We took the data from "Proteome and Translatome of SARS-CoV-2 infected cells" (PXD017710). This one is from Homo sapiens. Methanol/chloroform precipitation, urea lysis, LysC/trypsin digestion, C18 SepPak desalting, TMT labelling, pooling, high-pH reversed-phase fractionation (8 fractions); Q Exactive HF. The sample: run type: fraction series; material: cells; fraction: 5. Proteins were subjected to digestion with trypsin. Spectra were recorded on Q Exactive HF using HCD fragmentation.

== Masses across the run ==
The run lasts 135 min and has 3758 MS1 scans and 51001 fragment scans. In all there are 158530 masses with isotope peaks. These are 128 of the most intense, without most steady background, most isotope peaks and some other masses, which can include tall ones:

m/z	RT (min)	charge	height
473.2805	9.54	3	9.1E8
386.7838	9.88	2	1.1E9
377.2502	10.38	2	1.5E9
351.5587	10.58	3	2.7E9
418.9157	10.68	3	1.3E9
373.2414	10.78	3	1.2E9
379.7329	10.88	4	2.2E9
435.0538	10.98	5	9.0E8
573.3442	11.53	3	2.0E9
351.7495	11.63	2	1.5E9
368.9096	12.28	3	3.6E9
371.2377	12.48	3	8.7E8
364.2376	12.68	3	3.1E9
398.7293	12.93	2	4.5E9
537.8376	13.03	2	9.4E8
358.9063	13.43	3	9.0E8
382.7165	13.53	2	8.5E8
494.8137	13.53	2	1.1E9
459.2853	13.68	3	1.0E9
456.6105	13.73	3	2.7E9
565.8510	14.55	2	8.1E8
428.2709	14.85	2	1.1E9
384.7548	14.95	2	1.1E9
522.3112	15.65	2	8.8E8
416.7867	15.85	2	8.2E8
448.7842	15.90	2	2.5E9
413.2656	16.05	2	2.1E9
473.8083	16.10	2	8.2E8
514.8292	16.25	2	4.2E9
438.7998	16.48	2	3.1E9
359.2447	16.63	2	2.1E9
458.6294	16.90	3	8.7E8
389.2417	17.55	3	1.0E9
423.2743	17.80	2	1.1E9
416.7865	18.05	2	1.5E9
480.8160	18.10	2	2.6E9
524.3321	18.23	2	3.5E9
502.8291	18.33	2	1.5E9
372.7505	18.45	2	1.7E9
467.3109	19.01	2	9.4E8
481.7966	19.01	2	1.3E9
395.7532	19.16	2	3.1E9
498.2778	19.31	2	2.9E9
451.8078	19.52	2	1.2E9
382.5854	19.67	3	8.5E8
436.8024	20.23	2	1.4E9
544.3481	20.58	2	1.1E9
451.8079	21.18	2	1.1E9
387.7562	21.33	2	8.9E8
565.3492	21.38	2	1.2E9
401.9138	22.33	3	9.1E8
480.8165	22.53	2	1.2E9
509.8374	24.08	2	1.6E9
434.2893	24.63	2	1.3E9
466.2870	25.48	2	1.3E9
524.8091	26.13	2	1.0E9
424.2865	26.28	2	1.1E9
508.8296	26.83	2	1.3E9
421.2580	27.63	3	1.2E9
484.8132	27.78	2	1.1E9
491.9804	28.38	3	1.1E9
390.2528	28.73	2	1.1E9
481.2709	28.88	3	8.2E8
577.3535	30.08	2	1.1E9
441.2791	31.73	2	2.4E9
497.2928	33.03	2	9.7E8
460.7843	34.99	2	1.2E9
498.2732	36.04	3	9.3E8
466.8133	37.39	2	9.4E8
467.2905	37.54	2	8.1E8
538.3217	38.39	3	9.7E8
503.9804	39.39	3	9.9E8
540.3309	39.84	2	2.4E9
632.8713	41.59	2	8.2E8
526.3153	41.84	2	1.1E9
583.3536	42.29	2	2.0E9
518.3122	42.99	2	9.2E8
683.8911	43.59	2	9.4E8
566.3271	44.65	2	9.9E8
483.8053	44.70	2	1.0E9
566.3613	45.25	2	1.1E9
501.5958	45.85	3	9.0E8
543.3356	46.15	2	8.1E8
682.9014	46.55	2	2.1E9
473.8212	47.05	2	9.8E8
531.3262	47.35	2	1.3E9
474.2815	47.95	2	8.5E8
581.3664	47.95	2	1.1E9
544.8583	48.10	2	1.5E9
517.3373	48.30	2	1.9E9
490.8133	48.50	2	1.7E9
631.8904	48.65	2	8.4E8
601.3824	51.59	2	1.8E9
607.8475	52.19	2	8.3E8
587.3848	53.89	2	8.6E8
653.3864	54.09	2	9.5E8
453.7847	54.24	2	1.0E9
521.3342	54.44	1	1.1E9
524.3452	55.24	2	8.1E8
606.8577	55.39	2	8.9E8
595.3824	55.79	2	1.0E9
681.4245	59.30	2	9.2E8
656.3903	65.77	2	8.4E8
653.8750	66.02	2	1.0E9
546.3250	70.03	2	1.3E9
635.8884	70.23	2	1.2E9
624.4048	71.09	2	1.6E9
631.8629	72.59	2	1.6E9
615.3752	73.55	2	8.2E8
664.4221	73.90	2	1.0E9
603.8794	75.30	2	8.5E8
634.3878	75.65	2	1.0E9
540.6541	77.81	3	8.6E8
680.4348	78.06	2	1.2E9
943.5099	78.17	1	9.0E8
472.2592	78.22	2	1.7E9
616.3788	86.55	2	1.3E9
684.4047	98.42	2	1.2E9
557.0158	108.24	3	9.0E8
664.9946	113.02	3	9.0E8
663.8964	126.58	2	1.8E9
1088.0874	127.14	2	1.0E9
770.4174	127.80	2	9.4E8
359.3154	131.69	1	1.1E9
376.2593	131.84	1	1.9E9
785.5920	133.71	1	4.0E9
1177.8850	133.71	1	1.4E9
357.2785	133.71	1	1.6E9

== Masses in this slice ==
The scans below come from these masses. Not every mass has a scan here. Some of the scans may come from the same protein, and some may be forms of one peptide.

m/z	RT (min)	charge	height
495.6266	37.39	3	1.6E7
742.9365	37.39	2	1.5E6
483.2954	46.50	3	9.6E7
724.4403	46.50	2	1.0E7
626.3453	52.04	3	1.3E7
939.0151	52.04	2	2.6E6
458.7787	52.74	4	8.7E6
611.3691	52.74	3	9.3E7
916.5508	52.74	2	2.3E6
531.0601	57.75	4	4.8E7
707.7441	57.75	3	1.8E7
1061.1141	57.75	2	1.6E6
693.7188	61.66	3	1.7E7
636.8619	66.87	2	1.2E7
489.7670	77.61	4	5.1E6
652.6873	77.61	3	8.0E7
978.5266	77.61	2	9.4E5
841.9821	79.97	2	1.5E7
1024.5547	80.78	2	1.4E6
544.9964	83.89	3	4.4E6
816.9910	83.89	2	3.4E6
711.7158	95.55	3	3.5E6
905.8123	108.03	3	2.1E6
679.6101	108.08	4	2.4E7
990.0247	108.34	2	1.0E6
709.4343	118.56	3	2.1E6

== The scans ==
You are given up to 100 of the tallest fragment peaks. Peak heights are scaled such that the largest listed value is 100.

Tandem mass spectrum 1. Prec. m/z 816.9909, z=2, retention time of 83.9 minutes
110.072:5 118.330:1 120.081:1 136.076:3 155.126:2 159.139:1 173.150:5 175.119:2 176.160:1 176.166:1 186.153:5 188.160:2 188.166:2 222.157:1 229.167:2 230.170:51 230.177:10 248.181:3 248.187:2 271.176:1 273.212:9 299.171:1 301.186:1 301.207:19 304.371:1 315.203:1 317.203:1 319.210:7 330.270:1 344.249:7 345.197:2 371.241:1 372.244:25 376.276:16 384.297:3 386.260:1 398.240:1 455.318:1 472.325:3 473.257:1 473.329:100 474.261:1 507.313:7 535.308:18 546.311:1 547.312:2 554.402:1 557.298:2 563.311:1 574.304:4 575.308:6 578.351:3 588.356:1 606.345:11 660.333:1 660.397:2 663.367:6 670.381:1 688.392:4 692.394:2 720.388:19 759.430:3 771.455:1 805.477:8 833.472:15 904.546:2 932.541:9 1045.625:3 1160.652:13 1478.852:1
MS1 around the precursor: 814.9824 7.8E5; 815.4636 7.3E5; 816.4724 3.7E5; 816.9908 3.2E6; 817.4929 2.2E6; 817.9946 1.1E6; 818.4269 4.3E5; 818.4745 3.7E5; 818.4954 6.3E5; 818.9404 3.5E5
What each peak is: 136.076 imm Y, 230.170 intact tag, 273.212 a1, 299.171 int AGGL, 301.207 b1, 344.249 a2, 372.244 b2, 376.276 y1, 455.318 y2-H2O, 473.329 y2, 507.313 a3, 535.308 b3, 578.351 a4, 588.356 y3, 606.345 b4, 663.367 b5, 692.394 a6, 720.388 b6, 805.477 a7, 833.472 b7, 904.546 a8, 932.541 b8, 1045.625 b9, 1160.652 b10
ID: (tmt)-AAYAGGLVLDPK(tmt)
Confidence: very strong
Competing matches: none in contention

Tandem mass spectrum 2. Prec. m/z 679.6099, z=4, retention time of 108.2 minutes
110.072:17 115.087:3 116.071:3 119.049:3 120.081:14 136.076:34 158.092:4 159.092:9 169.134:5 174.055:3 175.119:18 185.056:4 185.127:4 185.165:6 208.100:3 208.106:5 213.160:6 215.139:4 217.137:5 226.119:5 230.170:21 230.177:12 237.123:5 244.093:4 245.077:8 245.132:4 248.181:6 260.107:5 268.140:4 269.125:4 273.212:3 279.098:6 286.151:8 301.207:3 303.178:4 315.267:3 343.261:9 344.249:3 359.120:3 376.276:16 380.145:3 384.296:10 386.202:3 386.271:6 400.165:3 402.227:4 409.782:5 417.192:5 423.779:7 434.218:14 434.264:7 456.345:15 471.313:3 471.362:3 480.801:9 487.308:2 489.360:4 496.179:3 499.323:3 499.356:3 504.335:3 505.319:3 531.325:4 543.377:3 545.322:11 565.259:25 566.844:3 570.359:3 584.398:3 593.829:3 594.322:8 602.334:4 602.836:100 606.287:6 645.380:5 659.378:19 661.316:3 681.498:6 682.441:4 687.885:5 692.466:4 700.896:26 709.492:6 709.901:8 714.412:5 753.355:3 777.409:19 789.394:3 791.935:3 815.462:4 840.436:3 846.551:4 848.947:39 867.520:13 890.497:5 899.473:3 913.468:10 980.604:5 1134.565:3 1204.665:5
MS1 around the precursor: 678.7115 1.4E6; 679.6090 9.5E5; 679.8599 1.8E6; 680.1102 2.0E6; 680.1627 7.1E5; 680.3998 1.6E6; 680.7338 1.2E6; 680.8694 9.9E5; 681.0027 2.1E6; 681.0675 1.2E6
What each peak is: 110.072 imm H, 136.076 imm Y, 158.092 y1-NH3, 175.119 y1, 185.165 int LV-CO, 213.160 int LV, 215.139 int IT, 217.137 int LM-CO, 230.170 intact tag, 244.093 int NE, 245.077 int ED, 245.132 int LM, 260.107 int MQ, 279.098 int YD, 286.151 y2-NH3, 303.178 y2, 359.120 int NED, 380.145 int TYD, 386.271 b1, 402.227 b8+++, 417.192 y3-NH3, 423.779 b5++, 434.218 y3, 471.362 a2, 480.801 b6++, 496.179 int HNED, 499.356 b2, 545.322 b7++, 565.259 y4, 593.829 b8-H2O++, 594.322 b8-NH3++, 602.836 b8++, 659.378 b9++, 661.316 y5-NH3, 681.498 a4, 692.466 b4-NH3, 700.896 b10-H2O++, 709.492 b4, 709.901 b10++, 777.409 y6, 840.436 b12-NH3++, 846.551 b5, 848.947 b12++, 890.497 y7, 913.468 b13++, 1134.565 y9, 1204.665 b8
ID: (tmt)-RIPIHNEDITYDELVLMMQR
Confidence: very strong
Competing matches: none in contention

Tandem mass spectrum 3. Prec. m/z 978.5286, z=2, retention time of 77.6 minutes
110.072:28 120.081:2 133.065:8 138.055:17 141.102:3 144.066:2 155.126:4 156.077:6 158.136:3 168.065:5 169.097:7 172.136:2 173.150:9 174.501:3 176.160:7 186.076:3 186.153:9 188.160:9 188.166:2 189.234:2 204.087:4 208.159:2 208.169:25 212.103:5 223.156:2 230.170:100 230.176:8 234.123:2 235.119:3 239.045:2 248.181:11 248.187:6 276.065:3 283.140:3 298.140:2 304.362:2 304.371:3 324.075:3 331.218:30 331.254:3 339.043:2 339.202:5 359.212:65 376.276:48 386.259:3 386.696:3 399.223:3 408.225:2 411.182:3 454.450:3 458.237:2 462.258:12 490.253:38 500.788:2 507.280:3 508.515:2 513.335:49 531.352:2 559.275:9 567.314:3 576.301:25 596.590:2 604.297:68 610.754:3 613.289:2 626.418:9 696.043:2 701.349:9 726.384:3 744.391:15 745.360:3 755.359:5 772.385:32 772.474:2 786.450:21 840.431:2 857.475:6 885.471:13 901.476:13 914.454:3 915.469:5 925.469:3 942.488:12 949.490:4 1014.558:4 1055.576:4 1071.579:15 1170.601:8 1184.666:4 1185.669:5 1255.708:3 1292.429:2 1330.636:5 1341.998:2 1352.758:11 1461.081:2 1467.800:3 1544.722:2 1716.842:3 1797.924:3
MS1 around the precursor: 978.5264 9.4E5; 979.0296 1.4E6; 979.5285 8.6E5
What each peak is: 110.072 imm H, 141.102 int PA-CO, 169.097 int PA, 212.103 int NP, 230.170 intact tag, 276.065 int DC(cam), 283.140 int NPA, 331.218 a1, 339.202 int PALG, 359.212 b1, 376.276 y1, 399.223 int LGID, 411.182 int C(cam)LH, 462.258 a2, 490.253 b2, 513.335 y2, 567.314 int PALGID, 576.301 a3, 604.297 b3, 626.418 y3, 701.349 b4, 744.391 a5, 755.359 b5-NH3, 772.385 b5, 786.450 y4, 857.475 a6, 885.471 b6, 901.476 y5, 925.469 b7-NH3, 942.488 b7, 1014.558 y6, 1055.576 b8, 1071.579 y7, 1170.601 b9, 1184.666 y8, 1185.669 y8 iso1, 1255.708 y9, 1330.636 b10, 1352.758 y10
ID: (tmt)-EMNPALGIDC(cam)LHK(tmt)
Confidence: very strong
Competing matches: none in contention

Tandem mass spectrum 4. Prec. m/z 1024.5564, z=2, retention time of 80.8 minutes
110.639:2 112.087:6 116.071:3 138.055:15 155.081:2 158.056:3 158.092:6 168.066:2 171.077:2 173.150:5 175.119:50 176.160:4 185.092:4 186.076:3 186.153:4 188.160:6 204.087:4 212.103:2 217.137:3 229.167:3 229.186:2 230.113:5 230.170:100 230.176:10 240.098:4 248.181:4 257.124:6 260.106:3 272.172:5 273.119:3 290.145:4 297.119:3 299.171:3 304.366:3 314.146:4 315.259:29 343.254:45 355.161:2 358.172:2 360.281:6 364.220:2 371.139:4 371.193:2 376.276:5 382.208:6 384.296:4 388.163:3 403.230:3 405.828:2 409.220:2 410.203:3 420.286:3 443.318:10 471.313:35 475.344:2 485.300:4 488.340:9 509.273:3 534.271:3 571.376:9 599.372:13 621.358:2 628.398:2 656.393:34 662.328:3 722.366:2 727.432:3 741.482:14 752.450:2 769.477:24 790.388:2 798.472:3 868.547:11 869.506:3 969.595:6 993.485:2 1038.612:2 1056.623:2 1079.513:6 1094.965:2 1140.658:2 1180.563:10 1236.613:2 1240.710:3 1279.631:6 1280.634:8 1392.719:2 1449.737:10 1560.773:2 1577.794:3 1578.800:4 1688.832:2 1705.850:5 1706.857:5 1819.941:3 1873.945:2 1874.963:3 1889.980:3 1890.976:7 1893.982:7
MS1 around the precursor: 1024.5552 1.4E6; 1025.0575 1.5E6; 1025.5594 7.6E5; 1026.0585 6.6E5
What each peak is: 112.087 imm R-NH3, 158.092 y1-NH3, 175.119 y1, 212.103 int TQ-H2O, 230.113 int TQ, 230.170 intact tag, 257.124 int QQ, 260.106 int QM, 273.119 y2-NH3, 290.145 y2, 299.171 int QGI, 314.146 int QQG, 315.259 a1, 343.254 b1, 358.172 int TQQ, 388.163 int QQM, 403.230 y3, 443.318 a2, 471.313 b2, 534.271 y4, 571.376 a3, 599.372 b3, 628.398 a4, 656.393 b4, 662.328 y5, 741.482 a5, 752.450 b5-NH3, 769.477 b5, 790.388 y6, 868.547 b6, 969.595 b7, 1038.612 b8-H2O, 1056.623 b8, 1079.513 y9, 1180.563 y10, 1240.710 b10-H2O, 1279.631 y11, 1280.634 y11 iso1, 1392.719 y12, 1449.737 y13, 1560.773 y14-NH3, 1577.794 y14, 1578.800 y14 iso1, 1688.832 y15-NH3, 1705.850 y15, 1706.857 y15 iso1
ID: (tmt)-LQQGIVTSTTQQMIDR
Confidence: very strong
Competing matches: none in contention

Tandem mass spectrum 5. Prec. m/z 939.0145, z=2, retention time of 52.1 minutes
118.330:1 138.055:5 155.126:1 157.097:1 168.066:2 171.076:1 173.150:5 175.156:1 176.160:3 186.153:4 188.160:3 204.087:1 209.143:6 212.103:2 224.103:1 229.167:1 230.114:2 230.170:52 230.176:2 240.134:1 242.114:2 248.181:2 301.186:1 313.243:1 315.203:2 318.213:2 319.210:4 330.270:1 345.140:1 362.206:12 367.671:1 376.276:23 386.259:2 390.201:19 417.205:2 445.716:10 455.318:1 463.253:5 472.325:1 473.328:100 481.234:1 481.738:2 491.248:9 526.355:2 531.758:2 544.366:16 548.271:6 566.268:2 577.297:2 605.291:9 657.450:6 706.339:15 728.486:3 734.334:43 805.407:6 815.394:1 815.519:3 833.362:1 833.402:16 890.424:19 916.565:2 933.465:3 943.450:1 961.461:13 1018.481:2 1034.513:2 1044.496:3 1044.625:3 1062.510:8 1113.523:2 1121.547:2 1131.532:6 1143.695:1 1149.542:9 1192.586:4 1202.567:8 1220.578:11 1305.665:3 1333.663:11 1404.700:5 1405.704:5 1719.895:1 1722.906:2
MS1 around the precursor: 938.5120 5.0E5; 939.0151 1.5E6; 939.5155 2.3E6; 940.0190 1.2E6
What each peak is: 157.097 int VG, 212.103 int GAT-H2O, 230.114 int GAT, 230.170 intact tag, 345.140 int TGGE, 362.206 a1, 376.276 y1, 390.201 b1, 455.318 y2-H2O, 463.253 a2, 473.328 y2, 491.248 b2, 526.355 y3-H2O, 544.366 y3, 548.271 b3, 577.297 a4, 605.291 b4, 657.450 y4, 706.339 a5, 728.486 y5, 734.334 b5, 805.407 a6, 815.394 b6-H2O, 815.519 y6, 833.402 b6, 890.424 b7, 916.565 y7, 933.465 a8, 943.450 b8-H2O, 961.461 b8, 1034.513 a9, 1044.496 b9-H2O, 1044.625 y9, 1062.510 b9, 1121.547 a10, 1131.532 b10-H2O, 1143.695 y10, 1149.542 b10, 1192.586 a11, 1202.567 b11-H2O, 1220.578 b11, 1305.665 a12, 1333.663 b12, 1404.700 b13, 1405.704 b13 iso1
ID: (tmt)-C(cam)TGGEVGATSALAPK(tmt)
Confidence: very strong
Competing matches: none in contention

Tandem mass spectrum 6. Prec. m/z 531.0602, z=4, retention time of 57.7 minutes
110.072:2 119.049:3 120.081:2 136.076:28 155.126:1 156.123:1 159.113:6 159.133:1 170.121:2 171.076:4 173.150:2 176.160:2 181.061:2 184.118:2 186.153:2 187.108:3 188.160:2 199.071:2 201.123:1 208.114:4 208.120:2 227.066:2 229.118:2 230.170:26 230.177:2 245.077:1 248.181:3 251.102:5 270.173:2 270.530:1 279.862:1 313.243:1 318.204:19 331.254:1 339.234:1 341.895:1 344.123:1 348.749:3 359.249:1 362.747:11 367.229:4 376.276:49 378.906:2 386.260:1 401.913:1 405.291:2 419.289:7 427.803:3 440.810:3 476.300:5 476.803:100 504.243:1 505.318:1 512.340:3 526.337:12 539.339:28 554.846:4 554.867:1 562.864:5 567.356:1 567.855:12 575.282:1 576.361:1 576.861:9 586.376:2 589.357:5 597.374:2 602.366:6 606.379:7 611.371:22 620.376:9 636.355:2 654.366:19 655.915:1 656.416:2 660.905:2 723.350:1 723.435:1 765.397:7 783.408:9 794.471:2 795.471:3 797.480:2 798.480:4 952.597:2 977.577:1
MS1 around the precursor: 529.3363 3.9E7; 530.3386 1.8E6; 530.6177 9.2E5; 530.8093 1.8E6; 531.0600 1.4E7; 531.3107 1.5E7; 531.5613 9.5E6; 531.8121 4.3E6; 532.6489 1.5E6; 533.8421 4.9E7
What each peak is: 110.072 imm H, 136.076 imm Y, 159.113 int SV-CO, 184.118 b1++, 187.108 int SV, 201.123 int VT, 227.066 int ED-H2O, 229.118 int LD, 230.170 intact tag, 245.077 int ED, 270.173 y2++, 279.862 b3+++, 318.204 b4+++, 339.234 a1, 359.249 y1-NH3, 362.747 b2++, 367.229 b1, 376.276 y1, 419.289 b3++, 476.803 b4++, 526.337 b5++, 539.339 y2, 567.855 b6-H2O++, 576.861 b6++, 586.376 int K(tmt)LD, 611.371 b7-H2O++, 620.376 b7++, 636.355 y3-H2O, 654.366 y3, 660.905 b8-H2O++, 765.397 y4-H2O, 783.408 y4, 952.597 b4
ID: (tmt)-HK(tmt)LDVTSVEDYK(tmt)
Confidence: very strong
Competing matches: none in contention

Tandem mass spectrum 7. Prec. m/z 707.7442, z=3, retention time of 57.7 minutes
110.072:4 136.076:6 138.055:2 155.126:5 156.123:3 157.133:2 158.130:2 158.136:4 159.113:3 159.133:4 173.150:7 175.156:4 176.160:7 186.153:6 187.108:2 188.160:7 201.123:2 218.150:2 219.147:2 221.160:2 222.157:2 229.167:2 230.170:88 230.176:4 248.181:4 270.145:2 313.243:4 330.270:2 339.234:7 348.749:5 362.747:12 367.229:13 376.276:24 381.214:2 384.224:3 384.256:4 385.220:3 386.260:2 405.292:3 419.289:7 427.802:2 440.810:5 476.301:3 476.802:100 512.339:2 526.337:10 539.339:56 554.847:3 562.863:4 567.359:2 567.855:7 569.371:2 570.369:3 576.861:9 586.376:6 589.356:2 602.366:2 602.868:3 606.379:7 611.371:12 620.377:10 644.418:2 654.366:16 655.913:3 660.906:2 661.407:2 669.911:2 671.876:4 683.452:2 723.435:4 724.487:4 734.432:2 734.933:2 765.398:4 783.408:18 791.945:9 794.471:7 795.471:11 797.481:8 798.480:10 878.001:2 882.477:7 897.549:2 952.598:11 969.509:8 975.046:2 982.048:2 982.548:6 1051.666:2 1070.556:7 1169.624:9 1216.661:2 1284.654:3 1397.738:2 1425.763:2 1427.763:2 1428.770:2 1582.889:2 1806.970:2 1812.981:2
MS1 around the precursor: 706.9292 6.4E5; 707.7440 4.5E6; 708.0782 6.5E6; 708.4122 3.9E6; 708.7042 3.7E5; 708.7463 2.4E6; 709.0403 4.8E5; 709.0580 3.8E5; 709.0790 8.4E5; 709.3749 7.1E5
The same neutral mass as scan 6, in a different charge state and at about the same time. Recurring here: scan 6's b4++, b5++, b6++, b7++, y1, y2, y3 and y4.
What each peak is: 110.072 imm H, 136.076 imm Y, 159.113 int SV-CO, 187.108 int SV, 201.123 int VT, 230.170 intact tag, 339.234 a1, 362.747 b2++, 367.229 b1, 376.276 y1, 419.289 b3++, 476.802 b4++, 526.337 b5++, 539.339 y2, 567.855 b6-H2O++, 576.861 b6++, 586.376 int K(tmt)LD, 611.371 b7-H2O++, 620.377 b7++, 654.366 y3, 660.906 b8-H2O++, 661.407 b8-H2O++ iso1, 669.911 b8++, 724.487 b2, 734.432 b9++, 734.933 b9++ iso1, 765.398 y4-H2O, 783.408 y4, 791.945 b10++, 878.001 y11++, 882.477 y5, 952.598 b4, 969.509 y6, 1051.666 b5, 1070.556 y7, 1169.624 y8, 1284.654 y9, 1397.738 y10, 1582.889 b10
ID: (tmt)-HK(tmt)LDVTSVEDYK(tmt)
Confidence: very strong
Competing matches: none in contention

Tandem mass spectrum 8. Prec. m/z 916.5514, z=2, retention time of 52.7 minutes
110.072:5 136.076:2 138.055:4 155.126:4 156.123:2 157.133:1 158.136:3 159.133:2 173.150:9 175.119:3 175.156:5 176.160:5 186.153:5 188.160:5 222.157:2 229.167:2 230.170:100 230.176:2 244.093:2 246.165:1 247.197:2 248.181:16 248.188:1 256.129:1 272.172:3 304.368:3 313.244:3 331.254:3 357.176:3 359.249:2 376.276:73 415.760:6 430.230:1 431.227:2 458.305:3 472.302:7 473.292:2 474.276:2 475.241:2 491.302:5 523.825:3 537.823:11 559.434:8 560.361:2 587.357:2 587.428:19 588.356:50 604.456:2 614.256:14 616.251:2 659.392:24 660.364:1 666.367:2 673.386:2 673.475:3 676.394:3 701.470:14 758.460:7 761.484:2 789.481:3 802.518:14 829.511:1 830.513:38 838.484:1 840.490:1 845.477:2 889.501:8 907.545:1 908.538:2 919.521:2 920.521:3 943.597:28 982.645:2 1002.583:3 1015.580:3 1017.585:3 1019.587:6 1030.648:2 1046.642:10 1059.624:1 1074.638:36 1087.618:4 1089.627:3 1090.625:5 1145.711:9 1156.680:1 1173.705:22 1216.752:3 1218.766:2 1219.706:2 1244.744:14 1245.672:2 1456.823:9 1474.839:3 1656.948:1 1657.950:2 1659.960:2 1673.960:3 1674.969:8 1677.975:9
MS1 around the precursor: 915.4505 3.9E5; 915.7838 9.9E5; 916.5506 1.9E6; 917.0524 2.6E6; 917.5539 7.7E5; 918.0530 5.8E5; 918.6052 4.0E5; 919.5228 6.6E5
What each peak is: 230.170 intact tag, 244.093 int NE, 357.176 int NEI, 359.249 y1-NH3, 376.276 y1, 473.292 y2-H2O, 474.276 y2-NH3, 491.302 y2, 537.823 b5++, 559.434 a1, 587.357 b6++, 587.428 b1, 588.356 y3, 659.392 y4, 673.475 a2, 701.470 b2, 758.460 y5, 802.518 a3, 830.513 b3, 889.501 y6, 907.545 precursor-H2O++, 943.597 b4, 1002.583 y7, 1046.642 a5, 1074.638 b5, 1145.711 a6, 1156.680 b6-NH3, 1173.705 b6, 1216.752 a7, 1244.744 b7, 1245.672 y9, 1456.823 b9
ID: (tmt)-K(tmt)NEIMVAPDK(tmt)
Confidence: very strong
Competing matches: none in contention

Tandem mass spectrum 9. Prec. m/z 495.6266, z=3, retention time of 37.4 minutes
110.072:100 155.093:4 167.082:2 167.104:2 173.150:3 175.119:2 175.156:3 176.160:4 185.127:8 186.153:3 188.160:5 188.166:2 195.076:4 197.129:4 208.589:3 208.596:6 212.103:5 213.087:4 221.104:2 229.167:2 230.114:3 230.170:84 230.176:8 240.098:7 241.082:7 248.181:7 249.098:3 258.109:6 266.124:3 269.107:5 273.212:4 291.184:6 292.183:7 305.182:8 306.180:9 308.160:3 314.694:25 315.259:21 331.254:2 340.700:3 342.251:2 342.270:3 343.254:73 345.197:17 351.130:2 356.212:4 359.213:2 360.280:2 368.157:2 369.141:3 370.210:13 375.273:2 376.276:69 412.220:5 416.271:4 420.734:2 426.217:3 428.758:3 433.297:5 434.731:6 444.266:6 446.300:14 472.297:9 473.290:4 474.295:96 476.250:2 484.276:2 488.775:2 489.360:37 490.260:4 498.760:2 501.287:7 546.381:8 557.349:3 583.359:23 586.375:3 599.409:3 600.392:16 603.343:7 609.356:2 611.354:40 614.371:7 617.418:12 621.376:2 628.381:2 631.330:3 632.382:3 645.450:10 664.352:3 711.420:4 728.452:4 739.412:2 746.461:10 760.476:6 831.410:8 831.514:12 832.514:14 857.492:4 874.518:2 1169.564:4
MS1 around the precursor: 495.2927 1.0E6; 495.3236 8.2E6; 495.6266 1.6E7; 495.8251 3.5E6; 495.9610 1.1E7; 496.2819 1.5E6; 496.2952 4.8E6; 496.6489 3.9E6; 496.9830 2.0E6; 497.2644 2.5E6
What each peak is: 110.072 imm H, 230.114 int QE-CO, 230.170 intact tag, 240.098 int QE-H2O, 258.109 int QE, 266.124 int HQ, 269.107 int MH, 306.180 b3++, 315.259 a1, 343.254 b1, 370.210 b4++, 376.276 y1, 426.217 b5-NH3++, 428.758 y5-H2O++, 434.731 b5++, 446.300 a2, 474.295 b2, 489.360 y2, 498.760 b6++, 583.359 a3, 599.409 y3-H2O, 600.392 y3-NH3, 611.354 b3, 617.418 y3, 711.420 a4, 728.452 y4-H2O, 739.412 b4, 746.461 y4, 857.492 y5-NH3, 874.518 y5
ID: (tmt)-LMHQEQLK(tmt)
Confidence: very strong
Competing matches: none in contention

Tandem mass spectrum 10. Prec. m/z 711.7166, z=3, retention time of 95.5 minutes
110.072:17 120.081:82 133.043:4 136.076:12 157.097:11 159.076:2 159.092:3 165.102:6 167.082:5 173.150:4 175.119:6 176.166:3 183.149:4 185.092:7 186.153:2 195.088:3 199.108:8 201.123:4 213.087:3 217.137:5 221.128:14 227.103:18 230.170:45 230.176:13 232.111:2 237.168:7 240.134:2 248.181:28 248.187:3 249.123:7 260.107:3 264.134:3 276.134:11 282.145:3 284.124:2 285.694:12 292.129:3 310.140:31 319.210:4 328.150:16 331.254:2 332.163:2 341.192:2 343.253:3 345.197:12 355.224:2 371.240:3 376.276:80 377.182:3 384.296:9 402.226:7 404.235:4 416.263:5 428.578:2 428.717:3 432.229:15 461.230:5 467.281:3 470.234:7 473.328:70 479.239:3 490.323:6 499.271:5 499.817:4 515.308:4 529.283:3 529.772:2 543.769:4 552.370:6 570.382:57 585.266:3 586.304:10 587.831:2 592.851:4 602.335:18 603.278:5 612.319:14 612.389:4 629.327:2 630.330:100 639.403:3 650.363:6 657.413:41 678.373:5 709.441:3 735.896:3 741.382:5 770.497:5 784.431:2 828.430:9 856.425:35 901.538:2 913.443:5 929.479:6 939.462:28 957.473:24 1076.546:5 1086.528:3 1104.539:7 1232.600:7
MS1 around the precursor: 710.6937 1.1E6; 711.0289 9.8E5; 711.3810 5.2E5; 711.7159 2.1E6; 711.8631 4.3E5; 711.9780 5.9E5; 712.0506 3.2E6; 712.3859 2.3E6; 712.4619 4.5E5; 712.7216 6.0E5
What each peak is: 120.081 imm F, 157.097 int SP-CO, 167.082 int SP-H2O, 185.092 int SP, 199.108 int PT, 201.123 int LS, 221.128 int TF-CO, 227.103 int PE, 230.170 intact tag, 232.111 int QM-CO, 237.168 y2++, 249.123 int TF, 260.107 int QM, 264.134 int SPP-H2O, 276.134 int FQ, 282.145 int SPP, 285.694 y3++, 310.140 int TPE-H2O, 328.150 int TPE, 332.163 int MLS, 345.197 b1, 376.276 y1, 377.182 int TFQ, 404.235 a2, 432.229 b2, 473.328 y2, 529.283 b3, 552.370 y3-H2O, 570.382 y3, 602.335 a4, 603.278 int PETFQ, 612.319 b4-H2O, 630.330 b4, 639.403 y4-H2O, 657.413 y4, 770.497 y5, 828.430 a6, 856.425 b6, 901.538 y6, 929.479 a7, 939.462 b7-H2O, 957.473 b7, 1076.546 a8, 1086.528 b8-H2O, 1104.539 b8, 1232.600 b9
ID: (tmt)-DSPTPETFQMLSPPK(tmt)
Confidence: very strong
Competing matches: none in contention

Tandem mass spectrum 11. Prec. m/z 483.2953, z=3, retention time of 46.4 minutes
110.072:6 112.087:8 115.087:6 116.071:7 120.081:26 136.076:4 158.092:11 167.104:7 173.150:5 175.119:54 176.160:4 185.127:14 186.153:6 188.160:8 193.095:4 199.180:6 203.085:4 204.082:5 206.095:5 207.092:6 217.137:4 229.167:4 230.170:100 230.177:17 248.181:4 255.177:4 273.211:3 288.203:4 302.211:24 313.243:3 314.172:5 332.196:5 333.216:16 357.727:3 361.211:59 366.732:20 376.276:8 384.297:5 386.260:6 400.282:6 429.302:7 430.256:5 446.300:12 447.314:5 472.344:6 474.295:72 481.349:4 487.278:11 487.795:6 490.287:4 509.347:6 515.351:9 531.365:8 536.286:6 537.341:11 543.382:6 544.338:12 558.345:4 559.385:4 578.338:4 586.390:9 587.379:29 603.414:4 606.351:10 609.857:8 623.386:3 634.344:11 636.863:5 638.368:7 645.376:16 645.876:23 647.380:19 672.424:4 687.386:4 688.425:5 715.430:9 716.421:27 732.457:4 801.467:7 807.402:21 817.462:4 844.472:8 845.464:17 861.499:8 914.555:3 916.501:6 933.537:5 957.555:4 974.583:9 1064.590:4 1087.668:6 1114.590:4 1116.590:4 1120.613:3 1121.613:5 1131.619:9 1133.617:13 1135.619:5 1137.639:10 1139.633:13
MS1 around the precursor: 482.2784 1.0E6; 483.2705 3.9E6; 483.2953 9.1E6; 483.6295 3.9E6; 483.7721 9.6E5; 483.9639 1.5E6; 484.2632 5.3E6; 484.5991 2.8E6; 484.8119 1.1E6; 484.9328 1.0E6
What each peak is: 112.087 imm R-NH3, 158.092 y1-NH3, 175.119 y1, 230.170 intact tag, 302.211 y3++, 333.216 a1, 357.727 y4-H2O++, 361.211 b1, 366.732 y4++, 429.302 int AK(tmt), 446.300 a2, 474.295 b2, 487.795 y6++, 515.351 y2-NH3, 544.338 y7++, 558.345 int EAK(tmt), 559.385 a3, 586.390 y3-NH3, 587.379 b3, 603.414 y3, 687.386 int EEAK(tmt), 688.425 a4, 715.430 y4-NH3, 716.421 b4, 732.457 y4, 844.472 y5-NH3, 845.464 b5, 861.499 y5, 916.501 b6, 957.555 y6-NH3, 974.583 y6, 1087.668 y7
ID: (tmt)-MIIEEAK(tmt)R
Confidence: very strong
Competing matches: none in contention

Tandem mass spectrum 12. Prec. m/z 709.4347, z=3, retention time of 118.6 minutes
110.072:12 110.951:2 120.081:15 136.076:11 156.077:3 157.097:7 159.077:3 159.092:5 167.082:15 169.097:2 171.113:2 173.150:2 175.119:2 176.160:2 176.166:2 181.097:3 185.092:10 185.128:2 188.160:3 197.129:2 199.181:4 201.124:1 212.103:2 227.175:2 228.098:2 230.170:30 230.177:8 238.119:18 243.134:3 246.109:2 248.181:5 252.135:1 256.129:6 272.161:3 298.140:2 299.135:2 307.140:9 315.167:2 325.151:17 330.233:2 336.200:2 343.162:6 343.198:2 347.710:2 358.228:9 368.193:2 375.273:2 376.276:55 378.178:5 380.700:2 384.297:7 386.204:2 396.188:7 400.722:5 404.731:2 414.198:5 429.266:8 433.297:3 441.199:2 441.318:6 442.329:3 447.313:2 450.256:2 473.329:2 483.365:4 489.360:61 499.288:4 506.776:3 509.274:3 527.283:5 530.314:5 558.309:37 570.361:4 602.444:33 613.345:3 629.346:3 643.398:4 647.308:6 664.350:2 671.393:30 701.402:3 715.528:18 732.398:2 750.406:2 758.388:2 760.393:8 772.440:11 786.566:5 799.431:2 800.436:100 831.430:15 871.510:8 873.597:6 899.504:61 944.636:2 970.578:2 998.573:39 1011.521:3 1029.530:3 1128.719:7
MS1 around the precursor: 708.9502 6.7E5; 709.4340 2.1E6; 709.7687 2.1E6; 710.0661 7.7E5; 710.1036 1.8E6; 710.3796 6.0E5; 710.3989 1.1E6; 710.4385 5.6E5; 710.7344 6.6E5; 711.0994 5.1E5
What each peak is: 157.097 int PS-CO, 159.077 int SA, 167.082 int PS-H2O, 185.092 int PS, 185.128 int AL, 197.129 int VP, 199.181 int LI-CO, 227.175 int LI, 228.098 int SAS-H2O, 230.170 intact tag, 238.119 int PSA-H2O, 243.134 int Q(deam)I, 246.109 int SAS, 256.129 int PSA, 272.161 int SAL, 330.233 a1, 343.162 int PSAS, 343.198 int ASAL, 358.228 b1, 376.276 y1, 414.198 int PSASA, 429.266 b2, 489.360 y2, 527.283 int PSASAL, 530.314 a3, 558.309 b3, 602.444 y3, 643.398 a4, 671.393 b4, 715.528 y4, 772.440 a5, 786.566 y5, 800.436 b5, 871.510 a6, 873.597 y6, 899.504 b6, 944.636 y7, 970.578 a7, 998.573 b7, 1128.719 y9
ID: (tmt)-QAQ(deam)IEVVPSASALIIK(tmt)
Confidence: very strong
Competing matches: none in contention

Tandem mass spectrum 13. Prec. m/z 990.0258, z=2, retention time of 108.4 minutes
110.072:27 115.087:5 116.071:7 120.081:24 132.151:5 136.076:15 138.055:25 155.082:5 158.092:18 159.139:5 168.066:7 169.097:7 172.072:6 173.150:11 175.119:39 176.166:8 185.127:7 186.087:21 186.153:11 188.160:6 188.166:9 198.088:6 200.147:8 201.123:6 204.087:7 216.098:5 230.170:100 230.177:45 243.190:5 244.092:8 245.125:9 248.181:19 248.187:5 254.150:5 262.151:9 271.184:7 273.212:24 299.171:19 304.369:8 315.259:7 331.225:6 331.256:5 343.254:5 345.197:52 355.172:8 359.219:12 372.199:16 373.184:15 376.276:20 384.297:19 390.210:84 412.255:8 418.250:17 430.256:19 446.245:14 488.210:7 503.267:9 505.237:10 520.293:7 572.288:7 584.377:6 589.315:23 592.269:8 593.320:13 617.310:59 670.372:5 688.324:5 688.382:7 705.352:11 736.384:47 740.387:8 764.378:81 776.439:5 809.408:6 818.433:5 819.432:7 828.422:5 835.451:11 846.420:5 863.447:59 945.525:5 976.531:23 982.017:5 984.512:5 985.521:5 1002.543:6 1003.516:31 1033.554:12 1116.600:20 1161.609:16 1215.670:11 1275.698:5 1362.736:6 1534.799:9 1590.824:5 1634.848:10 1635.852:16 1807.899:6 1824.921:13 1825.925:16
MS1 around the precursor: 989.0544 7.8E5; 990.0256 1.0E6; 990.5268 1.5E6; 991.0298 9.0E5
What each peak is: 120.081 imm F, 158.092 y1-NH3, 172.072 int GN, 175.119 y1, 186.087 int GQ, 198.088 int QS-H2O, 201.123 int LS, 216.098 int QS, 230.170 intact tag, 244.092 int DQ, 245.125 y2-NH3, 262.151 y2, 299.171 int IGQ, 345.197 b1, 372.199 y3-H2O, 373.184 y3-NH3, 390.210 y3, 412.255 int IGQI, 418.250 a2, 446.245 b2, 488.210 y4-NH3, 503.267 b3, 505.237 y4, 589.315 a4, 592.269 y5, 617.310 b4, 688.324 y6-NH3, 705.352 y6, 736.384 a5, 764.378 b5, 809.408 y15-NH3++, 818.433 y7, 835.451 a6, 846.420 b6-NH3, 863.447 b6, 976.531 b7, 1003.516 y9, 1033.554 b8, 1116.600 y10, 1161.609 b9, 1215.670 y11, 1362.736 y12, 1634.848 y15, 1635.852 y15 iso1
ID: (tmt)-DTGNFVIGQILSDQSR
Confidence: very strong
Competing matches: none in contention

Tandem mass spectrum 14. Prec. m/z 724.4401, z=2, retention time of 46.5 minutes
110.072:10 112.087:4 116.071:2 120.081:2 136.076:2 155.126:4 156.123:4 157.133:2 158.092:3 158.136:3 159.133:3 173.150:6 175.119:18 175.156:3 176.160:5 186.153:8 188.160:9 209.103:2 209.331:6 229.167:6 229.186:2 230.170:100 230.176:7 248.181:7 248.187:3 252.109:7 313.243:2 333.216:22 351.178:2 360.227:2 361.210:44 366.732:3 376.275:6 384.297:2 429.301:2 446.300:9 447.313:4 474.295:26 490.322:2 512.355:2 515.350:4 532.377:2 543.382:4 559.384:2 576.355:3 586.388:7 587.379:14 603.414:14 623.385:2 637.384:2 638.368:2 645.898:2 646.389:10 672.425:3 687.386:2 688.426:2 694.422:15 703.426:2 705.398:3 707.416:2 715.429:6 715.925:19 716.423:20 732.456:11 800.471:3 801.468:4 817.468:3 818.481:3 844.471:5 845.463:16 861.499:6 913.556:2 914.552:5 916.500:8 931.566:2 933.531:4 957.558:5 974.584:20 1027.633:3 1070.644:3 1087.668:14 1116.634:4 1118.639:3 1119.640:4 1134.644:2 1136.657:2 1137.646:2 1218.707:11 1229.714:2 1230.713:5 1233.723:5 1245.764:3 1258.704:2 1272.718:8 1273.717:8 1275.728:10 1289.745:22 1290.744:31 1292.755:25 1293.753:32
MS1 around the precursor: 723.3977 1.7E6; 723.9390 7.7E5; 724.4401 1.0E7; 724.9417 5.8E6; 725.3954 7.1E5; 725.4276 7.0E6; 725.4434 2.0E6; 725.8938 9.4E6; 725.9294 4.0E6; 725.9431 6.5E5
Same neutral mass as scan 11, in a different charge state and at about the same time. Recurring here: scan 11's b6, y1, y3, y4, y4++, y5, y6 and y7.
What each peak is: 112.087 imm R-NH3, 158.092 y1-NH3, 175.119 y1, 230.170 intact tag, 333.216 a1, 361.210 b1, 366.732 y4++, 446.300 a2, 474.295 b2, 515.350 y2-NH3, 532.377 y2, 559.384 a3, 586.388 y3-NH3, 587.379 b3, 603.414 y3, 637.384 b7++, 687.386 int EEAK(tmt), 688.426 a4, 715.429 precursor-H2O++, 715.925 precursor-NH3++, 716.423 b4, 732.456 y4, 817.468 a5, 844.471 y5-NH3, 845.463 b5, 861.499 y5, 916.500 b6, 957.558 y6-NH3, 974.584 y6, 1070.644 y7-NH3, 1087.668 y7
ID: (tmt)-MIIEEAK(tmt)R
Confidence: very strong
Competing matches: none in contention

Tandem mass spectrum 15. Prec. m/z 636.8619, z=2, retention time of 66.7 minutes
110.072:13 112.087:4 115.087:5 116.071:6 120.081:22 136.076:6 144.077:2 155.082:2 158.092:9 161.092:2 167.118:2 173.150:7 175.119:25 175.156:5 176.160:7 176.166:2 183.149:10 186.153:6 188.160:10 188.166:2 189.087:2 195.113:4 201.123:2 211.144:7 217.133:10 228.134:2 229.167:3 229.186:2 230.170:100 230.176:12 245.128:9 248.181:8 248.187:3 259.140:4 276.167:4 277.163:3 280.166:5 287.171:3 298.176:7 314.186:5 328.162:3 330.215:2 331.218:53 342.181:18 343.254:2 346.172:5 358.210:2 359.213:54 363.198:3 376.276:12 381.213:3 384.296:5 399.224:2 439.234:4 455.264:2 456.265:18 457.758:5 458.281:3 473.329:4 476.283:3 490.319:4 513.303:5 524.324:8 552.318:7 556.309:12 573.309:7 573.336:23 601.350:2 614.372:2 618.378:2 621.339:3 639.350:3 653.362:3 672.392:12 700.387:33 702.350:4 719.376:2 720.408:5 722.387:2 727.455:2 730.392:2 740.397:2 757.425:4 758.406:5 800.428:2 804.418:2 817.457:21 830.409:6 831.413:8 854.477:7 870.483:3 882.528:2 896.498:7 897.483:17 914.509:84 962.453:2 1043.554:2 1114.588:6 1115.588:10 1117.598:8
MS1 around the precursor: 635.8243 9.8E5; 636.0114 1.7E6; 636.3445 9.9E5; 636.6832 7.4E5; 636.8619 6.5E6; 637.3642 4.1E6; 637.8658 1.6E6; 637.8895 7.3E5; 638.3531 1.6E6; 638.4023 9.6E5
What each peak is: 112.087 imm R-NH3, 120.081 imm F, 158.092 y1-NH3, 161.092 int ST-CO, 167.118 int PP-CO, 175.119 y1, 183.149 int PL-CO, 189.087 int ST, 195.113 int PP, 201.123 int LS, 211.144 int PL, 217.133 int PF-CO, 230.170 intact tag, 245.128 int PF, 259.140 y2-NH3, 276.167 y2, 280.166 int PLS-H2O, 287.171 y5++, 298.176 int PLS, 331.218 a1, 342.181 int PPF, 346.172 y3-NH3, 358.210 int FPL, 359.213 b1, 363.198 y3, 399.224 int PLST, 439.234 int PPFP, 455.264 int PFPL, 456.265 b2, 457.758 y8++, 476.283 y4, 552.318 int PPFPL, 556.309 y5-NH3, 573.336 y5, 639.350 int PPFPLS, 672.392 a4, 700.387 b4, 720.408 y6, 800.428 y7-NH3, 817.457 y7, 896.498 y8-H2O, 897.483 y8-NH3, 914.509 y8
ID: (tmt)-EPPFPLSTR
Confidence: very strong
Competing matches: none in contention

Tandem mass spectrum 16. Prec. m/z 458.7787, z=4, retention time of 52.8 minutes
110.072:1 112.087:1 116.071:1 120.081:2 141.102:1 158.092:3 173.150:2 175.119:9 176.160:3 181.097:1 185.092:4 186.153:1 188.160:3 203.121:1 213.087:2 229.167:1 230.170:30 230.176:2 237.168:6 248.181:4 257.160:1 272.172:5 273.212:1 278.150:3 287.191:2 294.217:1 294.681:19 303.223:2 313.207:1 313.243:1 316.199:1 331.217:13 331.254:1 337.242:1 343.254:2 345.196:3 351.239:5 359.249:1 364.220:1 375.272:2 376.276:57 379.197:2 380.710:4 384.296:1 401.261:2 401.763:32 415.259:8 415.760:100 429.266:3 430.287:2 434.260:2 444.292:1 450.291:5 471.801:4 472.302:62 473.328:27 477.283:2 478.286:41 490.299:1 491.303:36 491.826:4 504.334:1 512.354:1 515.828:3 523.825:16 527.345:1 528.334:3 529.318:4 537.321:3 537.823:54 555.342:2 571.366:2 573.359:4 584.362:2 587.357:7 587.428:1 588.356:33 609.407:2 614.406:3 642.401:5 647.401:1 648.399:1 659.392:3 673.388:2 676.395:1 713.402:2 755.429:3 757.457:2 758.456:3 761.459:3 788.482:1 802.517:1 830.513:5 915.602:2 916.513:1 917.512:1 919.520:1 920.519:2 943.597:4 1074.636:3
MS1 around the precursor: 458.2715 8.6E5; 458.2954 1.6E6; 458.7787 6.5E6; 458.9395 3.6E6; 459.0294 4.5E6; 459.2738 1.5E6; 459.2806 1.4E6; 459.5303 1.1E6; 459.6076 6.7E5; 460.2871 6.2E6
The same neutral mass as scan 8, at another charge and at about the same time. The peaks in common include that scan's b5, b5++, b6++, y1, y2, y3, y4 and y5.
What each peak is: 185.092 int PD-CO, 213.087 int PD, 230.170 intact tag, 294.217 b1++, 294.681 y3++, 351.239 b2++, 359.249 y1-NH3, 376.276 y1, 415.760 b3++, 472.302 b4++, 491.303 y2, 537.823 b5++, 587.357 b6++, 587.428 b1, 588.356 y3, 659.392 y4, 758.456 y5, 802.517 a3, 830.513 b3, 915.602 a4, 943.597 b4, 1074.636 b5
ID: (tmt)-K(tmt)NEIMVAPDK(tmt)
Confidence: very strong
Competing matches: none in contention

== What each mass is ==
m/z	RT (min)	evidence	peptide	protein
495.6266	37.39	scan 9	(tmt)-LMHQEQLK(tmt)	HAAO
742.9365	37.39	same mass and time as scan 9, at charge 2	(tmt)-LMHQEQLK(tmt)	HAAO
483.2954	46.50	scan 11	(tmt)-MIIEEAK(tmt)R	CCT5 (or a close relative)
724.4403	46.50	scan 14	(tmt)-MIIEEAK(tmt)R	CCT5 (or a close relative)
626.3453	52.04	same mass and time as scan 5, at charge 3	(tmt)-C(cam)TGGEVGATSALAPK(tmt)	RPL12
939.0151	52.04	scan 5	(tmt)-C(cam)TGGEVGATSALAPK(tmt)	RPL12
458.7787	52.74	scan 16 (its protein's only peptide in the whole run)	(tmt)-K(tmt)NEIMVAPDK(tmt)	DYNLRB1 (rests on one peptide)
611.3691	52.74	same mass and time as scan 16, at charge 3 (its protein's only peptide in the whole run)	(tmt)-K(tmt)NEIMVAPDK(tmt)	DYNLRB1 (rests on one peptide)
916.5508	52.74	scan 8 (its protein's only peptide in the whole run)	(tmt)-K(tmt)NEIMVAPDK(tmt)	DYNLRB1 (rests on one peptide)
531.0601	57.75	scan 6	(tmt)-HK(tmt)LDVTSVEDYK(tmt)	CCT5
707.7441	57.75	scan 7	(tmt)-HK(tmt)LDVTSVEDYK(tmt)	CCT5
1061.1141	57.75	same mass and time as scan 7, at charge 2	(tmt)-HK(tmt)LDVTSVEDYK(tmt)	CCT5
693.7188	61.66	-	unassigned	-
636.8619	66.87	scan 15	(tmt)-EPPFPLSTR	HAAO
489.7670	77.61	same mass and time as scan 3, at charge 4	(tmt)-EMNPALGIDC(cam)LHK(tmt)	CCT5
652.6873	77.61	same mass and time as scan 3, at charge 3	(tmt)-EMNPALGIDC(cam)LHK(tmt)	CCT5
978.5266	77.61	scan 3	(tmt)-EMNPALGIDC(cam)LHK(tmt)	CCT5
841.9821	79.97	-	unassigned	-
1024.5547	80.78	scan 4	(tmt)-LQQGIVTSTTQQMIDR	CARMIL1
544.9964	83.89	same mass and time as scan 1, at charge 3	(tmt)-AAYAGGLVLDPK(tmt)	POLA1
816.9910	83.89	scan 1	(tmt)-AAYAGGLVLDPK(tmt)	POLA1
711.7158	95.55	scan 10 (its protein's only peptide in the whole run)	(tmt)-DSPTPETFQMLSPPK(tmt)	PLOD2 (or a close relative) (rests on one peptide)
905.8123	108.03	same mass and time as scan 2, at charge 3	(tmt)-RIPIHNEDITYDELVLMMQR	TFG
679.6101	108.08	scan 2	(tmt)-RIPIHNEDITYDELVLMMQR	TFG
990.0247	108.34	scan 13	(tmt)-DTGNFVIGQILSDQSR	POLA1
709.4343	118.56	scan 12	(tmt)-QAQ(deam)IEVVPSASALIIK(tmt)	RPL12

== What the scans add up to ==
- Scans 1 and 13: 2 peptides of DNA polymerase alpha catalytic subunit (POLA1, P09884). These scans cover residues 837-848 and 1090-1105 of its 1462 residues.
- Scans 3, 6, 7, 11 and 14: 3 peptides of T-complex protein 1 subunit epsilon (CCT5, P48643). These scans cover residues 264-275, 393-400 and 484-496 of its 541 residues. 1 of the peptides could also come from a close relative.
- Scans 5 and 12: 2 peptides of Large ribosomal subunit protein uL11 (RPL12, P30050). These scans cover residues 17-31 and 68-83 of its 165 residues.
- Scans 9 and 15: 2 peptides of 3-hydroxyanthranilate 3,4-dioxygenase (HAAO, P46952). These scans cover residues 26-33 and 167-175 of its 286 residues.